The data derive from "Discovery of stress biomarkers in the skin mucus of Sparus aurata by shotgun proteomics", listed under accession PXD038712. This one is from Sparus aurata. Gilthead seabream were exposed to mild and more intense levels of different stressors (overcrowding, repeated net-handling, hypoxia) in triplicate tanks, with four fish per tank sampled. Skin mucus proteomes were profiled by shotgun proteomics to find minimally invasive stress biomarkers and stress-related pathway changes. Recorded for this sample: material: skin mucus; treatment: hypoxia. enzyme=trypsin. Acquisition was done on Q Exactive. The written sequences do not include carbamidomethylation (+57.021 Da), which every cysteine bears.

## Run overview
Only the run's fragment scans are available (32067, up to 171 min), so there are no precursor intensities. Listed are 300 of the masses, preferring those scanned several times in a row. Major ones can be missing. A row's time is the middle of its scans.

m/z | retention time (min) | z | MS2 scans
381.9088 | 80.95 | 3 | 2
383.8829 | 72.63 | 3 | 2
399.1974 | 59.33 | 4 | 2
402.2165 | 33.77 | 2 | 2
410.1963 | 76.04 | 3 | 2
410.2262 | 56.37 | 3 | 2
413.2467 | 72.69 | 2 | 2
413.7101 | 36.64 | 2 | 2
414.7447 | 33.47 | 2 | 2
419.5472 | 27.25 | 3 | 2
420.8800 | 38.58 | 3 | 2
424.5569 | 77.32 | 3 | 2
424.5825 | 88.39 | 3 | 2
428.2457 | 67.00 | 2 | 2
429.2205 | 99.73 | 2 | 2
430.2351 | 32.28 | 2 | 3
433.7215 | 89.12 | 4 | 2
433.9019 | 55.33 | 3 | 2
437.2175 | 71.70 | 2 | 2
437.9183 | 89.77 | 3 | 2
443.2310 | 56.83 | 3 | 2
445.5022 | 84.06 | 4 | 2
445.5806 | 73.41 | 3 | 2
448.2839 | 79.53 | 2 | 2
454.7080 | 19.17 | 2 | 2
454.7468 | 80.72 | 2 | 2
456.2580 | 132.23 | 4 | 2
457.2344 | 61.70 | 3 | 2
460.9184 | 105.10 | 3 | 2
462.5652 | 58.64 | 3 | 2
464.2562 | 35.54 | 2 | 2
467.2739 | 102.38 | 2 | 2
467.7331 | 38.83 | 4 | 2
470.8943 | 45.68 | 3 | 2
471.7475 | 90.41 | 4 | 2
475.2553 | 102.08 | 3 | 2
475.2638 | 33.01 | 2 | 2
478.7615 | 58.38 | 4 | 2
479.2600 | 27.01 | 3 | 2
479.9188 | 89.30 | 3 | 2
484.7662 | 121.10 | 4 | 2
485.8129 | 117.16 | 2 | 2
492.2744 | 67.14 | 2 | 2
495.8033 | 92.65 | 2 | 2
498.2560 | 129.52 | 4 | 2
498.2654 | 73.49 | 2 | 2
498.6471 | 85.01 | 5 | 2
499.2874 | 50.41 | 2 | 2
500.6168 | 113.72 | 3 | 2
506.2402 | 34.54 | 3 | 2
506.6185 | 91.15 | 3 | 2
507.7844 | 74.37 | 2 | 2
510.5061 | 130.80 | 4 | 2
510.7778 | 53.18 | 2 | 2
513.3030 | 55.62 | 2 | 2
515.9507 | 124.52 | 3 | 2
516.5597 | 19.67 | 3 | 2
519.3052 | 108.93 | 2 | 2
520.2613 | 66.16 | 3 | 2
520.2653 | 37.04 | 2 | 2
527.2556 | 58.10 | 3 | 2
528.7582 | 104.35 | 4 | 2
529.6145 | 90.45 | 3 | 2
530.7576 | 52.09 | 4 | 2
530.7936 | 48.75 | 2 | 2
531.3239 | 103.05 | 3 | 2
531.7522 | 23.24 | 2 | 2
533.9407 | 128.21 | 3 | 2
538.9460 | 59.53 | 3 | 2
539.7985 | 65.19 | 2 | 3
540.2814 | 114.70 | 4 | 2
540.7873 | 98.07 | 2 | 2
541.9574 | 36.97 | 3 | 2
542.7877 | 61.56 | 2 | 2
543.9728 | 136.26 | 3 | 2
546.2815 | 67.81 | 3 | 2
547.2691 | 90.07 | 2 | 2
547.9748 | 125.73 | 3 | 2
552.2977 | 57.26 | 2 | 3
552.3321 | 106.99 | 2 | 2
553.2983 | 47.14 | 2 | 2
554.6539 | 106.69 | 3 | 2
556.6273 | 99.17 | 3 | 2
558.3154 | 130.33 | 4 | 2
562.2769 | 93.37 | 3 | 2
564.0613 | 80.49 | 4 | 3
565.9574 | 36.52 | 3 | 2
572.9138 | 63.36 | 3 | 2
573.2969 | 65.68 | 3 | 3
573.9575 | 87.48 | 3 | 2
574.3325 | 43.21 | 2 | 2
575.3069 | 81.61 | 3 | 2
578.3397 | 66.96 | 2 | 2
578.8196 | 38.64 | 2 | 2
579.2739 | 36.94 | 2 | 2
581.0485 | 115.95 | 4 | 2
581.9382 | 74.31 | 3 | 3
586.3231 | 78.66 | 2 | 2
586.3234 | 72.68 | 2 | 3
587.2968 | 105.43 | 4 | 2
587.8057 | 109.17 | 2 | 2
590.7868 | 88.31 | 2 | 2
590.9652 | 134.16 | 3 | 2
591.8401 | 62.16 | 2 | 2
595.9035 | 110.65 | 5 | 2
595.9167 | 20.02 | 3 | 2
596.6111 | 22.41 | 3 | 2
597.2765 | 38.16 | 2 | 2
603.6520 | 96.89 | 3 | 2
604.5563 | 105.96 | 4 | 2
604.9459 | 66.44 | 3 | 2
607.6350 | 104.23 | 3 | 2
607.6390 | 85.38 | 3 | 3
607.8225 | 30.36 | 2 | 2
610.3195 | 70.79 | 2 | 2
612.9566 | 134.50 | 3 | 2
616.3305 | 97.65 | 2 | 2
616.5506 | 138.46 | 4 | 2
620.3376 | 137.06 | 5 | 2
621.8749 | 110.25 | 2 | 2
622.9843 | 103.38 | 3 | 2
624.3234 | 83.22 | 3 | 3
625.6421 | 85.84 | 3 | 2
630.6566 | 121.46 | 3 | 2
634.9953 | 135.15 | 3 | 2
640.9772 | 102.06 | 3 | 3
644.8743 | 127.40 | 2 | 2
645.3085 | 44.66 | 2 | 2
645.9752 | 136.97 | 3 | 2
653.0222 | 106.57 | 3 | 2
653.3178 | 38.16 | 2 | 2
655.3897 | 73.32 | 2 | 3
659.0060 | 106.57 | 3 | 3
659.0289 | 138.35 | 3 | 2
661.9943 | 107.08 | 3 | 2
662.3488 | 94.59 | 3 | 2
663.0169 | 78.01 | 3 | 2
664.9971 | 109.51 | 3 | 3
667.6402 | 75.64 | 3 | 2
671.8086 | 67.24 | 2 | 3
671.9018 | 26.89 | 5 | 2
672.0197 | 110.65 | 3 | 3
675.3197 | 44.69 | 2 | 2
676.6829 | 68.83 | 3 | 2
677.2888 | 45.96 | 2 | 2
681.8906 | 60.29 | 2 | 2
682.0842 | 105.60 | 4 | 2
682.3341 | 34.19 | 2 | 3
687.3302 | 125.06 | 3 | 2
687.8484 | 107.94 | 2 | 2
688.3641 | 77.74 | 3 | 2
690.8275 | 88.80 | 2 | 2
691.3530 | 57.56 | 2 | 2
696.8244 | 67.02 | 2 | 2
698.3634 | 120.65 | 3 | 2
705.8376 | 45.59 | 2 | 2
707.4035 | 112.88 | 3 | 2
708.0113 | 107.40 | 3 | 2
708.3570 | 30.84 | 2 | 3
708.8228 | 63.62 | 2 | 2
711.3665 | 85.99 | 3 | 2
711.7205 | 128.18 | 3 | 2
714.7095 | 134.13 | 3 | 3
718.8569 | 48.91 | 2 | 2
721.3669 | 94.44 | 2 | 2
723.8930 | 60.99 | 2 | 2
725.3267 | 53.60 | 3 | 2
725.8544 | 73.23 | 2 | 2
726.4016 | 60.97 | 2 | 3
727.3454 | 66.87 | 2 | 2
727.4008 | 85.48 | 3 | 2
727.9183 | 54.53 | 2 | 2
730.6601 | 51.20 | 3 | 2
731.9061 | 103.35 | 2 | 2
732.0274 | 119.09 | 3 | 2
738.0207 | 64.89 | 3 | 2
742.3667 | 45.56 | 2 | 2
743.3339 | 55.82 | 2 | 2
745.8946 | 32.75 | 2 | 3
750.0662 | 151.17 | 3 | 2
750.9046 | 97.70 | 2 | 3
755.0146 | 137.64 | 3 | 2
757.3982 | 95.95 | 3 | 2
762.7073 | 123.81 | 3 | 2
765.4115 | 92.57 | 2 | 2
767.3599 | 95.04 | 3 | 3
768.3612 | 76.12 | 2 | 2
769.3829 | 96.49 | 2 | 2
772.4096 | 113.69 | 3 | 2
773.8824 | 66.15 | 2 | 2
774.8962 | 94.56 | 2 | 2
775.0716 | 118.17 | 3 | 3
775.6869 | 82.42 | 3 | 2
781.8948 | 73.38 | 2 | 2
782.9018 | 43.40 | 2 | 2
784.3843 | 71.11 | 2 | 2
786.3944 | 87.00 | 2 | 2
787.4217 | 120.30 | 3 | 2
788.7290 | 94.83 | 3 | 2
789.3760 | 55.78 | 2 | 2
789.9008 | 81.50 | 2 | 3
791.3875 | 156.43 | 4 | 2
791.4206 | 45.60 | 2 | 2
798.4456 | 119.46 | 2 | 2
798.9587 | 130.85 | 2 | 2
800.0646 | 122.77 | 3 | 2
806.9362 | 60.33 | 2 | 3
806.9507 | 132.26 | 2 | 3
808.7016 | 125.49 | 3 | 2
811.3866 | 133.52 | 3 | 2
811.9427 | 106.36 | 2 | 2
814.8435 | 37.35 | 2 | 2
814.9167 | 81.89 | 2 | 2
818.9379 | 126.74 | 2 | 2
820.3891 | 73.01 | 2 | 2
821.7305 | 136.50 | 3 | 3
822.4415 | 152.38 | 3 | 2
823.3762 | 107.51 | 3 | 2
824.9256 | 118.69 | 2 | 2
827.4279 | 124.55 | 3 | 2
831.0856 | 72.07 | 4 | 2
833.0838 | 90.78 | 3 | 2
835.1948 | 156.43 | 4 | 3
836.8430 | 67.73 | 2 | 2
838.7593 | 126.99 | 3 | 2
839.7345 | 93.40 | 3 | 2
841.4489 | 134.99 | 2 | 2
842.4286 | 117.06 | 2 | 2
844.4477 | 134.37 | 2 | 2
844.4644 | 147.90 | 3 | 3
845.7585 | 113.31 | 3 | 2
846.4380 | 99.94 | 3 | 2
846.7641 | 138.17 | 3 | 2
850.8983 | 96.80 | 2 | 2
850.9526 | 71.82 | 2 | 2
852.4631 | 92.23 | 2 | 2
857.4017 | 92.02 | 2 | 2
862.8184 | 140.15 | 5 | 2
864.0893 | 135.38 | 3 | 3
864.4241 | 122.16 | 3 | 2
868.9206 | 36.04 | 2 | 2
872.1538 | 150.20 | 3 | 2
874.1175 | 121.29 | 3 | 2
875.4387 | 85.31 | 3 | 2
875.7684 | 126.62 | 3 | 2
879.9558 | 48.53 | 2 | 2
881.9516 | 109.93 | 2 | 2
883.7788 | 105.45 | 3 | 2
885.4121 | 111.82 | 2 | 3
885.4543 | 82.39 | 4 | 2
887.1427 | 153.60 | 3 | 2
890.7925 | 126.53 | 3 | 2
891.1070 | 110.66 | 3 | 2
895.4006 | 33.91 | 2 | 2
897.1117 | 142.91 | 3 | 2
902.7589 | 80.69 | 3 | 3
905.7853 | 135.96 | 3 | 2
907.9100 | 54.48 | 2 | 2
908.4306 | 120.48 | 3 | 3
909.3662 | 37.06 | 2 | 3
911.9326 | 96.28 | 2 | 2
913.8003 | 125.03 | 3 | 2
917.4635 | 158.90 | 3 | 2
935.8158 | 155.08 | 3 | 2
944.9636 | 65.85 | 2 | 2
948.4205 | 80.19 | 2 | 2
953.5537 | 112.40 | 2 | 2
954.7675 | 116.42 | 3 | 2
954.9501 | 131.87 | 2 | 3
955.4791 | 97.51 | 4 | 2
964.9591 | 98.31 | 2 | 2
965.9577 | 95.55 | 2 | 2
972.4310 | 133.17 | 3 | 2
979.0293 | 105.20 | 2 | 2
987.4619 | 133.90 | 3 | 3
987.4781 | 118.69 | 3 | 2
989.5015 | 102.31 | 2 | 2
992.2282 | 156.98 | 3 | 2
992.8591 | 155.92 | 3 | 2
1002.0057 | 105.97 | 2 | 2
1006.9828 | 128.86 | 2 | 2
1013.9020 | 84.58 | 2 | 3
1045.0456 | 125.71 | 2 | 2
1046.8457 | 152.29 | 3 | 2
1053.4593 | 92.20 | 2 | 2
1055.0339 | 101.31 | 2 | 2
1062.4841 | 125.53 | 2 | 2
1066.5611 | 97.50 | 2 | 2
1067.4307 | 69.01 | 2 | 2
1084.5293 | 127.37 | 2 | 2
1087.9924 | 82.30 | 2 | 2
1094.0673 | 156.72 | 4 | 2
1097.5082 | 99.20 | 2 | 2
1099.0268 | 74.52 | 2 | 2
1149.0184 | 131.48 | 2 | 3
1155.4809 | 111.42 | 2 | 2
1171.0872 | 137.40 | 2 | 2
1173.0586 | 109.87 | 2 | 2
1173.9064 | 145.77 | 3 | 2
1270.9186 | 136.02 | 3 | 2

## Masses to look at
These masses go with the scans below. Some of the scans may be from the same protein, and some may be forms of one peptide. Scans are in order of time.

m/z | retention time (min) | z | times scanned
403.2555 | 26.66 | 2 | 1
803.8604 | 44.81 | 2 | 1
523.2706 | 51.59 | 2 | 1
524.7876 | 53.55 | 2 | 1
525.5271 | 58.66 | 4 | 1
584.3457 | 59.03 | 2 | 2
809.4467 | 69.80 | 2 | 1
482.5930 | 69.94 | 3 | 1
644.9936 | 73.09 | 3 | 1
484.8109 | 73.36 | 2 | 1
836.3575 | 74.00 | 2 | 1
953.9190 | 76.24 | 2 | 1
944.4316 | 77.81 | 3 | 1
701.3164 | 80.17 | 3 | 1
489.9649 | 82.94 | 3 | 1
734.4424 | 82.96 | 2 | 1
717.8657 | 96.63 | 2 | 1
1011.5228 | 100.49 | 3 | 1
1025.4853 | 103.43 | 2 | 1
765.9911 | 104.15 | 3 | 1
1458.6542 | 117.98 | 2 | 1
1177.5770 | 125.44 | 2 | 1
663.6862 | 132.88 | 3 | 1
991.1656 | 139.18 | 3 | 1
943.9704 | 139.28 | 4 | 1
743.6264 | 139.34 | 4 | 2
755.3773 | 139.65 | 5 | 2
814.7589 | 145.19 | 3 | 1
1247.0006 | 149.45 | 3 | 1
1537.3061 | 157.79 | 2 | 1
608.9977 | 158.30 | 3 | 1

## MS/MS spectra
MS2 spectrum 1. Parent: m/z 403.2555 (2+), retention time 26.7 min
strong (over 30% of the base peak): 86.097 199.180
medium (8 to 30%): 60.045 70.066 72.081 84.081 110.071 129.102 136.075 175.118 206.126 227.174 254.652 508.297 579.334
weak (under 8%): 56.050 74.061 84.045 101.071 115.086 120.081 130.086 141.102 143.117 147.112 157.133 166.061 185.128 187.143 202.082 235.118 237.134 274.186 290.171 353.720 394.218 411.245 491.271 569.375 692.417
Ion assignments: y1 (175.118), y2 (274.186), y3 (411.245), y4 (508.297), y4++ (254.652), y5 (579.334), y5++ (290.171), y6 (692.417), b2 (227.174), y3-NH3 (394.218), y4-NH3 (491.271), a2 (199.180), internal-LA-CO (157.133), internal-LA (185.128), internal-PH (235.118), internal-HV (237.134), immonium P (70.066), immonium V (72.081), immonium L/I (86.097), immonium H (110.071)
Plausible peptides:
#1 LLAPHVR (confidence 0.99)

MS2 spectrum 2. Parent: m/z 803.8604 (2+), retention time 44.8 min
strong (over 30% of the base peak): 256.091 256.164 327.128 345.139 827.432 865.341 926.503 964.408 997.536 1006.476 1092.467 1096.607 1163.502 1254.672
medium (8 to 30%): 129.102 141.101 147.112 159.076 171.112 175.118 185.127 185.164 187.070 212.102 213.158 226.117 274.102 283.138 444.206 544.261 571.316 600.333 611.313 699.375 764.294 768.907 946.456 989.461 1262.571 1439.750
Ion assignments: y1 (175.118), y6 (764.294), y7 (865.341), y8 (964.408), y9 (1092.467), y10 (1163.502), y11 (1262.571), b2 (187.070), b3 (274.102), b4 (345.139), b5 (444.206), b3-H2O (256.091), b4-H2O (327.128), a2 (159.076), internal-AV (171.112)
Plausible peptides:
#1 DASAVAQVTCEENGR (confidence 0.99)

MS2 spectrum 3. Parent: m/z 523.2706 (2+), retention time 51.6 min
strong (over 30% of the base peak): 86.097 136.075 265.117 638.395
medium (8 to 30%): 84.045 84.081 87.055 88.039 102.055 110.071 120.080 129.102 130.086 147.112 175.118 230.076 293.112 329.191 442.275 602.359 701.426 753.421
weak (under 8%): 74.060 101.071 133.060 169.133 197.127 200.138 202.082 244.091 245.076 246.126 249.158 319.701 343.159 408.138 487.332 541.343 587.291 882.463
Ion assignments: y1 (175.118), y3 (329.191), y4 (442.275), y5 (541.343), y6 (638.395), y6++ (319.701), y7 (753.421), y8 (882.463), b2 (293.112), b3 (408.138), a2 (265.117), internal-PV-CO (169.133), internal-PV (197.127), internal-ED (245.076), immonium E-H2O (84.045), immonium L/I (86.097), immonium D (88.039), immonium E (102.055), immonium Y (136.075)
Plausible peptides:
#1 YEDPVLGPR (confidence 0.99)

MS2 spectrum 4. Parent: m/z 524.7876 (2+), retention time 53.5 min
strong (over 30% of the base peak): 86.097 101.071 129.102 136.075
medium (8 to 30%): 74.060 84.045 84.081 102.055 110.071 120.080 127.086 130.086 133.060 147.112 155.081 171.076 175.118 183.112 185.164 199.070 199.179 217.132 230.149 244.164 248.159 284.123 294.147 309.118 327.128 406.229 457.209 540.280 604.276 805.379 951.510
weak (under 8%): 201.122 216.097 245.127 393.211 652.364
Ion assignments: y1 (147.112), y2 (248.159), y4 (406.229), y6 (652.364), y9 (951.510), b2 (155.081), b3 (284.123), y1-H2O (129.102), y1-NH3 (130.086), y2-H2O (230.149), a2 (127.086), immonium T (74.060), immonium E-H2O (84.045), immonium K-NH3 (84.081), immonium L/I (86.097), immonium E (102.055), immonium F (120.080)
Plausible peptides:
#1 PGELFVGTTK (confidence 0.99)

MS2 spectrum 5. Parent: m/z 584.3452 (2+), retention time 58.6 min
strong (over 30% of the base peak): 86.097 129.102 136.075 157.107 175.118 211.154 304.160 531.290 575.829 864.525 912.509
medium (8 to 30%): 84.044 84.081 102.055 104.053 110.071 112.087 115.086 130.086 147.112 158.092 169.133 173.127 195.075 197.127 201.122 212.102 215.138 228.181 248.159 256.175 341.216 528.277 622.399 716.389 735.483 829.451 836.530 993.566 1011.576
Ion assignments: y1 (175.118), y2 (304.160), y6 (716.389), y8 (912.509), y9 (1011.576), b2 (256.175), b6 (622.399), b7 (735.483), b8 (864.525), b9 (993.566), y1-H2O (157.107), y1-NH3 (158.092), y4-H2O (528.277), a2 (228.181), a8 (836.530), precursor-NH3++ (575.829), internal-VP-CO (169.133), internal-VP (197.127), immonium E-H2O (84.044), immonium L/I (86.097), immonium E (102.055), immonium R-NH3 (112.087)
Plausible peptides:
#1 RVPVLGLEER (confidence 0.99)

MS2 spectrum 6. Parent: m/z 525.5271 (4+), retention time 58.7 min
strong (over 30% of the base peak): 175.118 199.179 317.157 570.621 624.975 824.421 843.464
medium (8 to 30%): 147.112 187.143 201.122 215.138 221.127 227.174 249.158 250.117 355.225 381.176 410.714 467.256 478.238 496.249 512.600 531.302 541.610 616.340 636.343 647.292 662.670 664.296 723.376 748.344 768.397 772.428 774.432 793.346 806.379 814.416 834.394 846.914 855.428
Ion assignments: y1 (175.118), y6++ (355.225), y13++ (768.397), y13+++ (512.600), y14+++ (541.610), y15++ (855.428), y15+++ (570.621), y16+++ (624.975), y17+++ (662.670), b2 (227.174), y15-NH3++ (846.914), a2 (199.179)
Plausible peptides:
#1 ILYSSPEEGERELRPAPR (confidence 0.90)

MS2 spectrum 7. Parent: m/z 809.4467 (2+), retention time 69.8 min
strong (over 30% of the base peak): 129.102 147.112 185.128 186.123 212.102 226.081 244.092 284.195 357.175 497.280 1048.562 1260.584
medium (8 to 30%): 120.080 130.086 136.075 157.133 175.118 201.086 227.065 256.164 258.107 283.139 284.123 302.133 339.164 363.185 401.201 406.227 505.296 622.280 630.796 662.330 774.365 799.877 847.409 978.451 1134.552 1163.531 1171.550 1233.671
Ion assignments: y1 (147.112), y4 (406.227), y5 (505.296), y10 (1048.562), y12 (1233.671), b2 (185.128), b3 (256.164), y1-H2O (129.102), y1-NH3 (130.086), a2 (157.133), internal-AEG (258.107), internal-PGE (284.123), immonium F (120.080)
Plausible peptides:
#1 ALAEGKPGELFVGTTK (confidence 0.90)
Apparently also in the isolation window: QDLPNAMNAAEVTDK (2+, m/z 808.88): b2 (244.092), b3 (357.175), y3 (363.185), y6 (662.330), y8 (847.409), y9 (978.451), y11 (1163.531), y12 (1260.584)

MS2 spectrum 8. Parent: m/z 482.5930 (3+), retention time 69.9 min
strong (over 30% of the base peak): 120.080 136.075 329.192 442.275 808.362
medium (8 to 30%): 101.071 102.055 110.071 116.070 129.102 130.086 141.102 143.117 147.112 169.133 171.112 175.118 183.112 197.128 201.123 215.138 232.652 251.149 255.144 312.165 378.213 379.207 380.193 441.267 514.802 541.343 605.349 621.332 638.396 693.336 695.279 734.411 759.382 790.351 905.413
Against scan 3, this peptide measures about 400.23 Da heavier. The peaks in common include scan 3's y1, y3, y4, y5 and y6. Moved by the same mass: scan 3's b2 to 693.336 (b5 here), b3 to 808.362 (b6 here).
Ion assignments: y1 (175.118), y3 (329.192), y4 (442.275), y5 (541.343), y6 (638.396), b5 (693.336), b6 (808.362), b7 (905.413), y2-NH3 (255.144), y3-NH3 (312.165), b6-H2O (790.351), internal-LG-CO (143.117), internal-PV-CO (169.133), internal-LG (171.112), internal-PV (197.128), immonium E (102.055), immonium Y (136.075)
Plausible peptides:
#1 LMRYEDPVLGPR (confidence 0.90)

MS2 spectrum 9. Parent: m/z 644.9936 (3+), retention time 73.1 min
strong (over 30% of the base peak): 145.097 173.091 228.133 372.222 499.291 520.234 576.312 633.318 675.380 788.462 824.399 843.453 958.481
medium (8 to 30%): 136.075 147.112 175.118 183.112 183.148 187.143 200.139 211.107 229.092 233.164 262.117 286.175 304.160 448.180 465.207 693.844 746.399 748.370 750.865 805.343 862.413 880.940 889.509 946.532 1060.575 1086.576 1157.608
Ion assignments: y1 (175.118), y2 (304.160), y4 (520.234), y5 (633.318), y6 (746.399), y7 (843.453), y8 (958.481), y9 (1086.576), y10 (1157.608), y12++ (693.844), y13++ (750.865), y14++ (824.399), y15++ (880.940), b2 (173.091), b3 (286.175), a2 (145.097), internal-AK (200.139), internal-NN (229.092), internal-FN (262.117)
Plausible peptides:
#1 TAIFNNDAKDPIISEER (confidence 0.99)

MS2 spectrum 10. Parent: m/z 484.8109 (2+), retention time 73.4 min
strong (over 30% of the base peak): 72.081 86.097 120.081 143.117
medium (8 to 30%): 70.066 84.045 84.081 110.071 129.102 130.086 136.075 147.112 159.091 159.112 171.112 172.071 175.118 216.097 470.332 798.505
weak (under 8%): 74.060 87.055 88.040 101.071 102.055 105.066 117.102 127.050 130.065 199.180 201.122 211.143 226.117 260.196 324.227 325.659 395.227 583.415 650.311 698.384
Ion assignments: y1 (147.112), y2 (260.196), y4 (470.332), y5 (583.415), y7 (798.505), b2 (171.112), y1-H2O (129.102), y1-NH3 (130.086), a2 (143.117), internal-IP (211.143), internal-SQ (216.097), internal-IPL (324.227), immonium P (70.066), immonium V (72.081), immonium Q-NH3 (84.045), immonium K-NH3 (84.081), immonium L/I (86.097), immonium Q (101.071)
Plausible peptides:
#1 AVSQIPLLK (confidence 0.99)

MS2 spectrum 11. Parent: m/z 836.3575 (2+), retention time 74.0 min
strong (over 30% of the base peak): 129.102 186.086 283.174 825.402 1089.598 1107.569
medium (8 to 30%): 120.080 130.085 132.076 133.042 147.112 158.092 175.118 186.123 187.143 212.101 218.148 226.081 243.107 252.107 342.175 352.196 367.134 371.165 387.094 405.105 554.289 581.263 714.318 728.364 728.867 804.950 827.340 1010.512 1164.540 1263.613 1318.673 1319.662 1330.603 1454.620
Ion assignments: y1 (175.118), y6 (825.402), y8 (1010.512), y9 (1107.569), y9++ (554.289), y11++ (714.318), b3 (405.105), y1-NH3 (158.092), b3-H2O (387.094), precursor-H2O++ (827.340), internal-PGK (283.174), immonium F (120.080), immonium C(cam) (133.042)
Plausible peptides:
#1 EDCCPGKPFCVFR (confidence 0.99)

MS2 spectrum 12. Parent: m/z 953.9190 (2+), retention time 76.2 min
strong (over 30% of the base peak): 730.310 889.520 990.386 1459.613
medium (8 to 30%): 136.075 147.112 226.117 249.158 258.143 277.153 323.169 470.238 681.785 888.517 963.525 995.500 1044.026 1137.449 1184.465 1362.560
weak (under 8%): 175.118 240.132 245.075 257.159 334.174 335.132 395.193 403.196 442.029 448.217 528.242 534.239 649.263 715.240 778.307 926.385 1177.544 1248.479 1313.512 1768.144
Ion assignments: y1 (147.112), y4 (534.239), y5 (649.263), y6 (778.307), y8 (990.386), y9 (1137.449), y11 (1362.560), y11++ (681.785), y12 (1459.613), y12++ (730.310), b2 (277.153), b3 (334.174), b4 (448.217), y2-H2O (258.143), y10-NH3 (1248.479), b5-NH3 (528.242), a2 (249.158), internal-PQ (226.117), internal-DE (245.075), internal-PPQ (323.169), internal-YGN (335.132), internal-PPQF (470.238), internal-PDEDEE (715.240), immonium Y (136.075)
Plausible peptides:
#1 LYGNPPQFPDEDEEEK (confidence 0.99)

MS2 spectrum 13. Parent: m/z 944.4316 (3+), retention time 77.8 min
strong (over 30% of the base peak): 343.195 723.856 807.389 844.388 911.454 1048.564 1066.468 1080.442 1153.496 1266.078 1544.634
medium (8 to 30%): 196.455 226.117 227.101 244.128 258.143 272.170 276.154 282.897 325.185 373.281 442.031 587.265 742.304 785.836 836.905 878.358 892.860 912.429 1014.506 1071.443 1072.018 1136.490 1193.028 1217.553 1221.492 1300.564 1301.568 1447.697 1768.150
Ion assignments: y3 (373.281), y9 (1048.564), y18++ (1014.506), y19++ (1072.018), y21++ (1217.553), y22++ (1266.078), y22+++ (844.388), b22-NH3++ (1221.492)
Plausible peptides:
#1 DGQPCMDHDRQTGEGVGPQEYTLIK (confidence 0.90)

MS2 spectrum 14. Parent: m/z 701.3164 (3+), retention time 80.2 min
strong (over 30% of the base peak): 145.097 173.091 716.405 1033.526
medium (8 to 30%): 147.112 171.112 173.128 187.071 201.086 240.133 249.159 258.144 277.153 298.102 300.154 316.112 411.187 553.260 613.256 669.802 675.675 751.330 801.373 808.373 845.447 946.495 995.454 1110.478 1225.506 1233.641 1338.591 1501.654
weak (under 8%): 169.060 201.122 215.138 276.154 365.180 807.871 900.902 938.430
Ion assignments: y1 (147.112), y2 (276.154), y4 (553.260), y6 (801.373), y7 (938.430), y8 (995.454), y9 (1110.478), y10 (1225.506), y10++ (613.256), y11 (1338.591), y11++ (669.802), y12 (1501.654), y12++ (751.330), y13++ (807.871), y15++ (900.902), b2 (173.091), y2-H2O (258.144), a2 (145.097), internal-EG-H2O (169.060), internal-EG (187.071), internal-AE (201.086), internal-LY-CO (249.159), internal-LY (277.153), internal-EGE-H2O (298.102), internal-GEL (300.154), internal-EGE (316.112), y13++ iso1 (808.373)
Plausible peptides:
#1 TAEGELYIDDGHTFNYEK (confidence 0.99)

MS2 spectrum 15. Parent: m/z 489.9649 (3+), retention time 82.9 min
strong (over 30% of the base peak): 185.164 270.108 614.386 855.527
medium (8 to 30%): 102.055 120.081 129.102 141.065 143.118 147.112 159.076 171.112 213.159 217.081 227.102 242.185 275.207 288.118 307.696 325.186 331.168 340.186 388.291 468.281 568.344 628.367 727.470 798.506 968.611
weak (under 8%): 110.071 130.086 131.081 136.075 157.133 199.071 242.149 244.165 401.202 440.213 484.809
Ion assignments: y1 (147.112), y2 (275.207), y3 (388.291), y5 (614.386), y5++ (307.696), y6 (727.470), y7 (798.506), y8 (855.527), y9 (968.611), y9++ (484.809), y12++ (628.367), b2 (213.159), y1-H2O (129.102), y1-NH3 (130.086), a2 (185.164), internal-AS-CO (131.081), internal-AS-H2O (141.065), internal-LG-CO (143.118), internal-AS (159.076), internal-LG (171.112), internal-SE-H2O (199.071), internal-SE (217.081), internal-PE (227.102), internal-LGA (242.149), internal-LK (242.185), internal-ASE-H2O (270.108), internal-ASE (288.118), internal-LPE (340.186), internal-IASE (401.202), internal-PELK (468.281), immonium E (102.055)
Plausible peptides:
#1 VIASELGALPELKK (confidence 0.99)

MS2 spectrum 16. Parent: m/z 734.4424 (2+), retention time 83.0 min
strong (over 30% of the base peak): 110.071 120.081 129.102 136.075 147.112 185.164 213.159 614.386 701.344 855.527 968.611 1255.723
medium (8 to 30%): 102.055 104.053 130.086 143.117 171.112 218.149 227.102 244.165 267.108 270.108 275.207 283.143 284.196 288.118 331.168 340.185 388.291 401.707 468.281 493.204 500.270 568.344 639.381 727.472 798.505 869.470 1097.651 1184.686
The same neutral mass as scan 15, at another charge and at about the same time. Shared peaks include scan 15's y1, y2, y3, y5, y6, y7, y8 and y9.
Ion assignments: y1 (147.112), y2 (275.207), y3 (388.291), y5 (614.386), y6 (727.472), y7 (798.505), y8 (855.527), y9 (968.611), y10 (1097.651), y11 (1184.686), y12 (1255.723), b2 (213.159), b3 (284.196), b5 (500.270), y1-H2O (129.102), y1-NH3 (130.086), a2 (185.164), internal-LG-CO (143.117), internal-LG (171.112), internal-PE (227.102), internal-ASE-H2O (270.108), internal-ASE (288.118), internal-LPE (340.185), internal-PELK (468.281), immonium E (102.055)
Plausible peptides:
#1 VIASELGALPELKK (confidence 0.99)

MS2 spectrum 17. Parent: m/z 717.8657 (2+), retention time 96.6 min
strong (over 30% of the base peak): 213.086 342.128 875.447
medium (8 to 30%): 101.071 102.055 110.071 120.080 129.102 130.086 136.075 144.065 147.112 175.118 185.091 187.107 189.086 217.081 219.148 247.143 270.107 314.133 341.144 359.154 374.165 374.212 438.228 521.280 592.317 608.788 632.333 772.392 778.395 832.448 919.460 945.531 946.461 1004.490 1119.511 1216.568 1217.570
Ion assignments: y1 (175.118), y6 (632.333), y8 (832.448), y9 (945.531), b4 (359.154), b3-H2O (270.107), b4-H2O (341.144)
Plausible peptides:
#1 (+42.01)-ASSAMITVPTTASR (confidence 0.90)
Apparently also in the isolation window: DTPDEPWAFQAR (2+, m/z 716.83): b2 (217.081), b3 (314.133), y3 (374.212), y4 (521.280), y5 (592.317), y6 (778.395), y7 (875.447), y8 (1004.490), y9 (1119.511), y10 (1216.568)

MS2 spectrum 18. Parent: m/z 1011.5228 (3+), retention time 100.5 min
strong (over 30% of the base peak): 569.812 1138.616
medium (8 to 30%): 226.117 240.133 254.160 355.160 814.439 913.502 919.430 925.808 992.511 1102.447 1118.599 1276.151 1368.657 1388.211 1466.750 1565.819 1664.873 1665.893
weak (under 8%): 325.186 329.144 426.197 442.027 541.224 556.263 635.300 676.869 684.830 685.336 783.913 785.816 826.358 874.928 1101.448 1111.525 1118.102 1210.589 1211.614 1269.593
Ion assignments: y7 (814.439), y8 (913.502), y10 (1138.616), y10++ (569.812), y13 (1466.750), y14 (1565.819), y15 (1664.873), y21++ (1118.102), y26++ (1388.211), y26+++ (925.808), b12 (1269.593), b12++ (635.300), b13 (1368.657), b13++ (684.830), b15++ (783.913), b2-H2O (240.133), internal-PQ (226.117), internal-VPQ (325.186), internal-QEA (329.144), internal-PQE (355.160), internal-PQEA (426.197), internal-PQEAD (541.224), b13++ iso1 (685.336), y21++ iso1 (1118.599)
Plausible peptides:
#1 EKPQEADGIDSVVVVDNVPQVGPERLDK (confidence 0.90)

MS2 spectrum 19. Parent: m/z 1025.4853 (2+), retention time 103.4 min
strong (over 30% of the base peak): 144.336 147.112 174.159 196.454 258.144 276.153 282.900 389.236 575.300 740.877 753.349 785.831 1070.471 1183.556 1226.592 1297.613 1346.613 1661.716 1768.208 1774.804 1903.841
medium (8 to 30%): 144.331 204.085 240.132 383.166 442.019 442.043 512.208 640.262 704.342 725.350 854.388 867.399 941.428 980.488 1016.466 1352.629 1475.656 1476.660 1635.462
Ion assignments: y1 (147.112), y2 (276.153), y3 (389.236), y5 (575.300), y6 (704.342), y7 (867.399), y8 (980.488), y11 (1297.613), b3 (383.166), b4 (512.208), b5 (640.262), b6 (753.349), b7 (854.388), b8 (941.428), b9 (1070.471), b10 (1183.556), b11 (1346.613), b12 (1475.656), b14 (1661.716), b15 (1774.804), b16 (1903.841), y2-H2O (258.144), a6 (725.350), precursor-H2O++ (1016.466), b12 iso1 (1476.660)
Plausible peptides:
#1 (-17.03)-QRDEQITSELYEADLEK (confidence 0.99)

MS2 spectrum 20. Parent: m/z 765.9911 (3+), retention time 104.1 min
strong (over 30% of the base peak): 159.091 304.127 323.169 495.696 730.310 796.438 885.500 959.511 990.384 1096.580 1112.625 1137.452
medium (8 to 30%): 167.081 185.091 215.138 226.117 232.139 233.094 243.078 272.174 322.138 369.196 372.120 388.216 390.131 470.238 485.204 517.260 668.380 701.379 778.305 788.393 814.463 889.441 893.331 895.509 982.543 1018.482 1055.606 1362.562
Against scan 12, this peptide measures about 389.13 Da heavier. Recurring here: scan 12's y6, y8, y9, y11 and y12++.
Ion assignments: y6 (778.305), y7 (893.331), y8 (990.384), y8++ (495.696), y9 (1137.452), y11 (1362.562), y12++ (730.310), b3 (390.131), b2-H2O (243.078), b3-H2O (372.120), b4-H2O (485.204), a2 (233.094), internal-PPQ (323.169), internal-PPQF (470.238)
Plausible peptides:
#1 EMELYGNPPQFPDEDEEEK (confidence 0.90)

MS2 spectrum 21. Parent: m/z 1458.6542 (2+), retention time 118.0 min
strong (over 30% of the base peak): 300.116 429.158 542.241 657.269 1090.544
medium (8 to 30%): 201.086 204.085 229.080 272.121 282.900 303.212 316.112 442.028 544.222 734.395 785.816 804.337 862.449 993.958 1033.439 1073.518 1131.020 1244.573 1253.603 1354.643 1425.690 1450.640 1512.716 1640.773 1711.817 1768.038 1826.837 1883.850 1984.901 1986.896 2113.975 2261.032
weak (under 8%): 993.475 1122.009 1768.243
Ion assignments: y2 (303.212), y6 (734.395), y7 (862.449), y9 (1090.544), y10 (1253.603), y11 (1354.643), y12 (1425.690), y13 (1512.716), y15 (1640.773), y16 (1711.817), y17 (1826.837), y18 (1883.850), y19 (1984.901), y23++ (1244.573), b2 (229.080), b3 (300.116), b4 (429.158), b5 (542.241), b6 (657.269), b7 (804.337), b9 (1033.439), y9-NH3 (1073.518), y21-NH3++ (1122.009), a2 (201.086), a3 (272.121), internal-DAE (316.112)
Plausible peptides:
#1 (+42.01)-ADAELDFQTGDAGASATYPMQCSALRK (confidence 0.99)

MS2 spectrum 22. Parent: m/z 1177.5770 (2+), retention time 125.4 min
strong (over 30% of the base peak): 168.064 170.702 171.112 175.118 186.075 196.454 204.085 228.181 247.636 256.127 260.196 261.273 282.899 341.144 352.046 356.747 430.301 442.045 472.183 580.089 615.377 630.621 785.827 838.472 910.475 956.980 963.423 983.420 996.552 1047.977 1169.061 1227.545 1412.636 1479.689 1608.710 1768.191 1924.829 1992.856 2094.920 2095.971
Ion assignments: y2 (260.196), y4 (430.301), y6 (615.377), y17++ (956.980), b3 (256.127), b14 (1479.689), b15 (1608.710), b18 (1924.829), b20 (2094.920), b20++ (1047.977), precursor-NH3++ (1169.061), internal-GPAD (341.144)
Plausible peptides:
#1 TGPADTFNDRVFASEMNAGILK (confidence 0.90)

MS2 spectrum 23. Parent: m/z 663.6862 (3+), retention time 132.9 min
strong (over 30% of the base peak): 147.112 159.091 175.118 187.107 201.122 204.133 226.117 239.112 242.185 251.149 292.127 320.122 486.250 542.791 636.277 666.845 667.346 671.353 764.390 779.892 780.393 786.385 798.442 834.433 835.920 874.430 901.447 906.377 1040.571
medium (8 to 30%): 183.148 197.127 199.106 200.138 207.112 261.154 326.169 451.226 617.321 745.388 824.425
Ion assignments: y1 (147.112), y2 (261.154), y5 (617.321), y6 (764.390), y7 (901.447), y7++ (451.226), y12++ (745.388), y14++ (874.430), b2 (242.185)
Plausible peptides:
#1 LKEEYQALIHFVEQNK (confidence 0.90)

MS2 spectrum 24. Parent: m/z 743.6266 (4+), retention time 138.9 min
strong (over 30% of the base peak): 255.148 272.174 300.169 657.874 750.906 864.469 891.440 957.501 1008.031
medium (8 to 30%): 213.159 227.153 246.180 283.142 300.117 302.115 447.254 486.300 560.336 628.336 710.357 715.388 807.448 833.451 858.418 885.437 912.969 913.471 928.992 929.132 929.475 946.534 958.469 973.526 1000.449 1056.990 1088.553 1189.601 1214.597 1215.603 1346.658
Ion assignments: y2 (246.180), y4 (447.254), y5 (560.336), y9 (973.526), y10 (1088.553), y11 (1189.601), y19+++ (710.357), y23+++ (858.418), y24+++ (891.440), y25+++ (929.132), b2 (300.169), b10 (1215.603), a2 (272.174), y25+++ iso1 (929.475)
Plausible peptides:
#1 WLVLDTDTRDLVSMHTDGNEIISNVK (confidence 0.90)

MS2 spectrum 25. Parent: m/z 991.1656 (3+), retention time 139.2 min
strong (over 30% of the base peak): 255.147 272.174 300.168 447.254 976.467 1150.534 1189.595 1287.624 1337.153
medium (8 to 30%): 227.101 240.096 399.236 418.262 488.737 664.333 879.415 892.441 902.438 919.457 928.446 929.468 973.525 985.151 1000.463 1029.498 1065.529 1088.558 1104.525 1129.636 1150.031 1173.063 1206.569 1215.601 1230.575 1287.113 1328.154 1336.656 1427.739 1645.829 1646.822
The same neutral mass as scan 24, in a different charge state and at about the same time. Shared peaks include scan 24's b2, b10, y4, y9, y10 and y11.
Ion assignments: y4 (447.254), y9 (973.525), y10 (1088.558), y11 (1189.595), y21++ (1173.063), y22++ (1230.575), y23++ (1287.113), y24++ (1336.656), b2 (300.168), b3 (399.236), b10 (1215.601), b12 (1427.739), b14 (1645.829), b20++ (1150.031), b21++ (1206.569), y24-NH3++ (1328.154), a2 (272.174), precursor-H2O+++ (985.151), b20++ iso1 (1150.534), y23++ iso1 (1287.624), y24++ iso1 (1337.153), b14 iso1 (1646.822)
Plausible peptides:
#1 WLVLDTDTRDLVSMHTDGNEIISNVK (confidence 0.99)

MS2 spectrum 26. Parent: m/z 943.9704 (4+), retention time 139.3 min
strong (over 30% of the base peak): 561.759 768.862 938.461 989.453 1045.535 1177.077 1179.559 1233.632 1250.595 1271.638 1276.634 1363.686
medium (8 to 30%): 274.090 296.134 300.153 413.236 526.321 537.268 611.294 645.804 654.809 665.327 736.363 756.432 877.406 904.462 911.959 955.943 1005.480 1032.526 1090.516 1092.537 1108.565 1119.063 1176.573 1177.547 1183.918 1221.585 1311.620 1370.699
Ion assignments: y8 (938.461), y10 (1108.565), y11 (1271.638), y12 (1370.699), y19++ (1045.535), y20++ (1119.063), y21++ (1176.573), y23++ (1276.634), b3 (296.134), b12++ (561.759), b13 (1221.585), b13++ (611.294), b14++ (654.809), b16++ (768.862), b32+++ (1090.516), b14-H2O++ (645.804), b18-NH3++ (877.406), y21++ iso1 (1177.077)
Plausible peptides:
#1 SHADSKPSGPSAVSLDFSLPGVEHVYGIPEHADTLR (confidence 0.90)

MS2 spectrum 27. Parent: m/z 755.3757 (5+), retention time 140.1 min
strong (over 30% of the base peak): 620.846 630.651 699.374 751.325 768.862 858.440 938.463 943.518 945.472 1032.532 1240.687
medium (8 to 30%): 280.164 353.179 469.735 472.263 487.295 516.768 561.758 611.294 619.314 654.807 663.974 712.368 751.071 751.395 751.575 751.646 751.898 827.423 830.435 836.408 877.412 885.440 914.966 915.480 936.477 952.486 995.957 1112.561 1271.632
The same neutral mass as scan 26, at another charge. Shared peaks include that scan's b12++, b13++, b14++, b16++, y8 and y11.
Ion assignments: y6 (712.368), y8 (938.463), y8++ (469.735), y11 (1271.632), y17++ (945.472), y17+++ (630.651), b12++ (561.758), b13++ (611.294), b14++ (654.807), b16++ (768.862), internal-PGVEHV (619.314)
Plausible peptides:
#1 SHADSKPSGPSAVSLDFSLPGVEHVYGIPEHADTLR (confidence 0.60)
#2 something else (confidence 0.40)

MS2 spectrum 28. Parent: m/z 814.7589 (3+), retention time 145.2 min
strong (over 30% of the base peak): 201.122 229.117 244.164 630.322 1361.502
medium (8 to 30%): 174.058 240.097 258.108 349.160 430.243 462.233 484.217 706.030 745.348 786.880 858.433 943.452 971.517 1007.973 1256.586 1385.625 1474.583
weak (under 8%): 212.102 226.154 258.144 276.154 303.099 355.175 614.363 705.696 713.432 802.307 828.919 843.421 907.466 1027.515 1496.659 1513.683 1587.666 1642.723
Ion assignments: y2 (244.164), y3 (430.243), y5 (614.363), y6 (713.432), y17+++ (705.696), b2 (229.117), y2-H2O (226.154), a2 (201.122), internal-PNH (349.160), y17+++ iso1 (706.030)
Plausible peptides:
#1 DLVPNHLSYYLYNHVAIWPK (confidence 0.90)

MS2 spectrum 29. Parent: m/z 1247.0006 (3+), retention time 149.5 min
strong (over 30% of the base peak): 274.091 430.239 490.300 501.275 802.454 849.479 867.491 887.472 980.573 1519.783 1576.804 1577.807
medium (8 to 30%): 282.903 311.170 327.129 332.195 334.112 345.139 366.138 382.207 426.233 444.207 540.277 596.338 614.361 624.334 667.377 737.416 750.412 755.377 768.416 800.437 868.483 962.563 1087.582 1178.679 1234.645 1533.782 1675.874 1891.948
Ion assignments: y4 (430.239), y5 (501.275), y6 (614.361), y7 (800.437), y8 (887.472), y10 (1087.582), y11 (1234.645), y14 (1519.783), y15 (1576.804), y16 (1675.874), y18 (1891.948), b6 (596.338), b7 (667.377), b8 (768.416), b9 (867.491), b10 (980.573), b12 (1178.679), b8-H2O (750.412), b9-H2O (849.479), b10-H2O (962.563), internal-PTNL (426.233), internal-PTPTNL (624.334), y15 iso1 (1577.807)
Plausible peptides:
#1 PLVGTQATVIPTPTNLMISEVGPSTFTVSWLAPSAR (confidence 0.90)

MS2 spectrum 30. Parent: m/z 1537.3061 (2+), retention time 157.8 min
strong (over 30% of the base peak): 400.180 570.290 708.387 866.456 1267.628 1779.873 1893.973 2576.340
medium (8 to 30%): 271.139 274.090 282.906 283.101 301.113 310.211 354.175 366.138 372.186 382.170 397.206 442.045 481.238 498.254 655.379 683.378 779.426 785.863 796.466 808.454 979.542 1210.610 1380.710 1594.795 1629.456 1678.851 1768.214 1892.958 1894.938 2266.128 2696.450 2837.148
Ion assignments: y3 (397.206), y4 (498.254), y6 (708.387), y7 (779.426), y8 (866.456), y9 (979.542), y11 (1210.610), y12 (1267.628), y13 (1380.710), y17 (1779.873), y18 (1892.958), y21 (2266.128), b3 (301.113), b4 (400.180), b8 (808.454), b15 (1594.795), b25 (2576.340), b3-H2O (283.101), b4-H2O (382.170), b5-H2O (481.238), a4 (372.186), internal-NGV (271.139), internal-PVI (310.211), internal-PVIME (570.290), internal-PVIMEI (683.378), y18 iso1 (1893.973)
Plausible peptides:
#1 ENGVVPVIMEILGQDVLGCALSAPLTSYK (confidence 0.99)

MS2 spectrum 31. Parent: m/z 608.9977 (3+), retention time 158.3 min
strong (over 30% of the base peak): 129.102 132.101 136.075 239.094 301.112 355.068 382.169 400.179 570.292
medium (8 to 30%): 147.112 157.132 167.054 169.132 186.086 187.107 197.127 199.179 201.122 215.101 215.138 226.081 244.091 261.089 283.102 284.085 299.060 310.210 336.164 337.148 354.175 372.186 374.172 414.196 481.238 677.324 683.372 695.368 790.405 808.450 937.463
Against scan 30, the neutral mass is about 1248.63 Da lighter. Recurring here: that scan's b3, b4 and b8.
Ion assignments: y1 (132.101), b2 (244.091), b3 (301.112), b4 (400.179), b7 (695.368), b8 (808.450), b2-H2O (226.081), b3-H2O (283.102), b3-NH3 (284.085), b4-H2O (382.169), b5-H2O (481.238), a4 (372.186), internal-PVI (310.210), internal-IME (374.172), internal-LGQD (414.196), internal-PVIME (570.292), internal-PVIMEI (683.372)
Plausible peptides:
#1 ENGVVPVIMEILGQDVL (confidence 0.90)

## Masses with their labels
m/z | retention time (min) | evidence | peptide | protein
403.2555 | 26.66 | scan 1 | LLAPHVR | EML2
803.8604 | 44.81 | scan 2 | DASAVAQVTCEENGR | FN1
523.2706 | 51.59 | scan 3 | YEDPVLGPR | LARS1
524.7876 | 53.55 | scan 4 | PGELFVGTTK | EML2
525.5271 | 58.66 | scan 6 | ILYSSPEEGERELRPAPR | FN1
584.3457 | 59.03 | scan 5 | RVPVLGLEER | LARS1
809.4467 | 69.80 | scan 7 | ALAEGKPGELFVGTTK | EML2
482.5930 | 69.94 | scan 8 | LMRYEDPVLGPR | LARS1
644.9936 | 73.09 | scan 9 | TAIFNNDAKDPIISEER | EIF3B
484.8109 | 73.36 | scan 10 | AVSQIPLLK | UFC1
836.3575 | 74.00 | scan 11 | EDCCPGKPFCVFR | LARS1
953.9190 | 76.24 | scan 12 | LYGNPPQFPDEDEEEK | LARS1
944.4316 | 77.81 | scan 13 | DGQPCMDHDRQTGEGVGPQEYTLIK | LARS1
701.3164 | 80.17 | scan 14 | TAEGELYIDDGHTFNYEK | GANAB
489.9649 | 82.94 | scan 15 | VIASELGALPELKK | LARS1
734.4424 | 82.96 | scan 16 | VIASELGALPELKK | LARS1
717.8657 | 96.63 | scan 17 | (+42.01)-ASSAMITVPTTASR | GKAP1
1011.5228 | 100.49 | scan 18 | EKPQEADGIDSVVVVDNVPQVGPERLDK | EIF3B
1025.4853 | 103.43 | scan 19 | (-17.03)-QRDEQITSELYEADLEK | GKAP1
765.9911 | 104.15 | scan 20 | EMELYGNPPQFPDEDEEEK | LARS1
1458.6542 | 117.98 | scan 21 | (+42.01)-ADAELDFQTGDAGASATYPMQCSALRK | EIF5A
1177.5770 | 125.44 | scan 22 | TGPADTFNDRVFASEMNAGILK | LARS1
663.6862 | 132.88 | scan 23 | LKEEYQALIHFVEQNK | UFC1
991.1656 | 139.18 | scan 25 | WLVLDTDTRDLVSMHTDGNEIISNVK | EML2
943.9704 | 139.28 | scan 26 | SHADSKPSGPSAVSLDFSLPGVEHVYGIPEHADTLR | GANAB
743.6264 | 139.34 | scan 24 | WLVLDTDTRDLVSMHTDGNEIISNVK | EML2
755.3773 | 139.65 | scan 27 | SHADSKPSGPSAVSLDFSLPGVEHVYGIPEHADTLR (uncertain) | GANAB, if the peptide is right
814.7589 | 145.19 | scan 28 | DLVPNHLSYYLYNHVAIWPK | LARS1
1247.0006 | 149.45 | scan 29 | PLVGTQATVIPTPTNLMISEVGPSTFTVSWLAPSAR | FN1
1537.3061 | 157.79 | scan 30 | ENGVVPVIMEILGQDVLGCALSAPLTSYK | LARS1
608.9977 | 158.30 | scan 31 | ENGVVPVIMEILGQDVL | LARS1

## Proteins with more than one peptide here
- Scans 1, 4, 7, 24 and 25: 4 peptides of EMAP like 2 (EML2, A0A671WED7). These scans cover residues 284-290, 492-507 and 592-617 of its 799 residues.
- Scans 2, 6 and 29: 3 peptides of Fibronectin (FN1, A0A671XPU4). These scans cover residues 42-56, 1727-1744 and 1776-1811 of its 2413 residues.
- Scans 3, 5, 8, 11, 12, 13, 15, 16, 20, 22, 28, 30 and 31: 12 peptides of Leucine--tRNA ligase, cytoplasmic (LARS1, A0A671UWT6). These scans cover residues 108-126, 247-271, 352-380, 686-705, 796-817, 981-994, 1060-1072 and 1125-1146 of its 1186 residues.
- Scans 9 and 18: 2 peptides of Eukaryotic translation initiation factor 3 subunit B (EIF3B, A0A671UYD8). These scans cover residues 30-57 and 171-187 of its 668 residues.
- Scans 10 and 23: 2 peptides of Ubiquitin-fold modifier-conjugating enzyme 1 (UFC1, A0A671VRQ1). These scans cover residues 9-17 and 32-47 of its 171 residues.
- Scans 14 and 26: 2 peptides of Neutral alpha-glucosidase AB (GANAB, A0A671WPC5). These scans cover residues 241-276 and 847-864 of its 951 residues. Scan 27 may belong here too.
- Scans 17 and 19: 2 peptides of G kinase anchoring protein 1 (GKAP1, A0A671V6F0). These scans cover residues 2-15 and 129-145 of its 382 residues.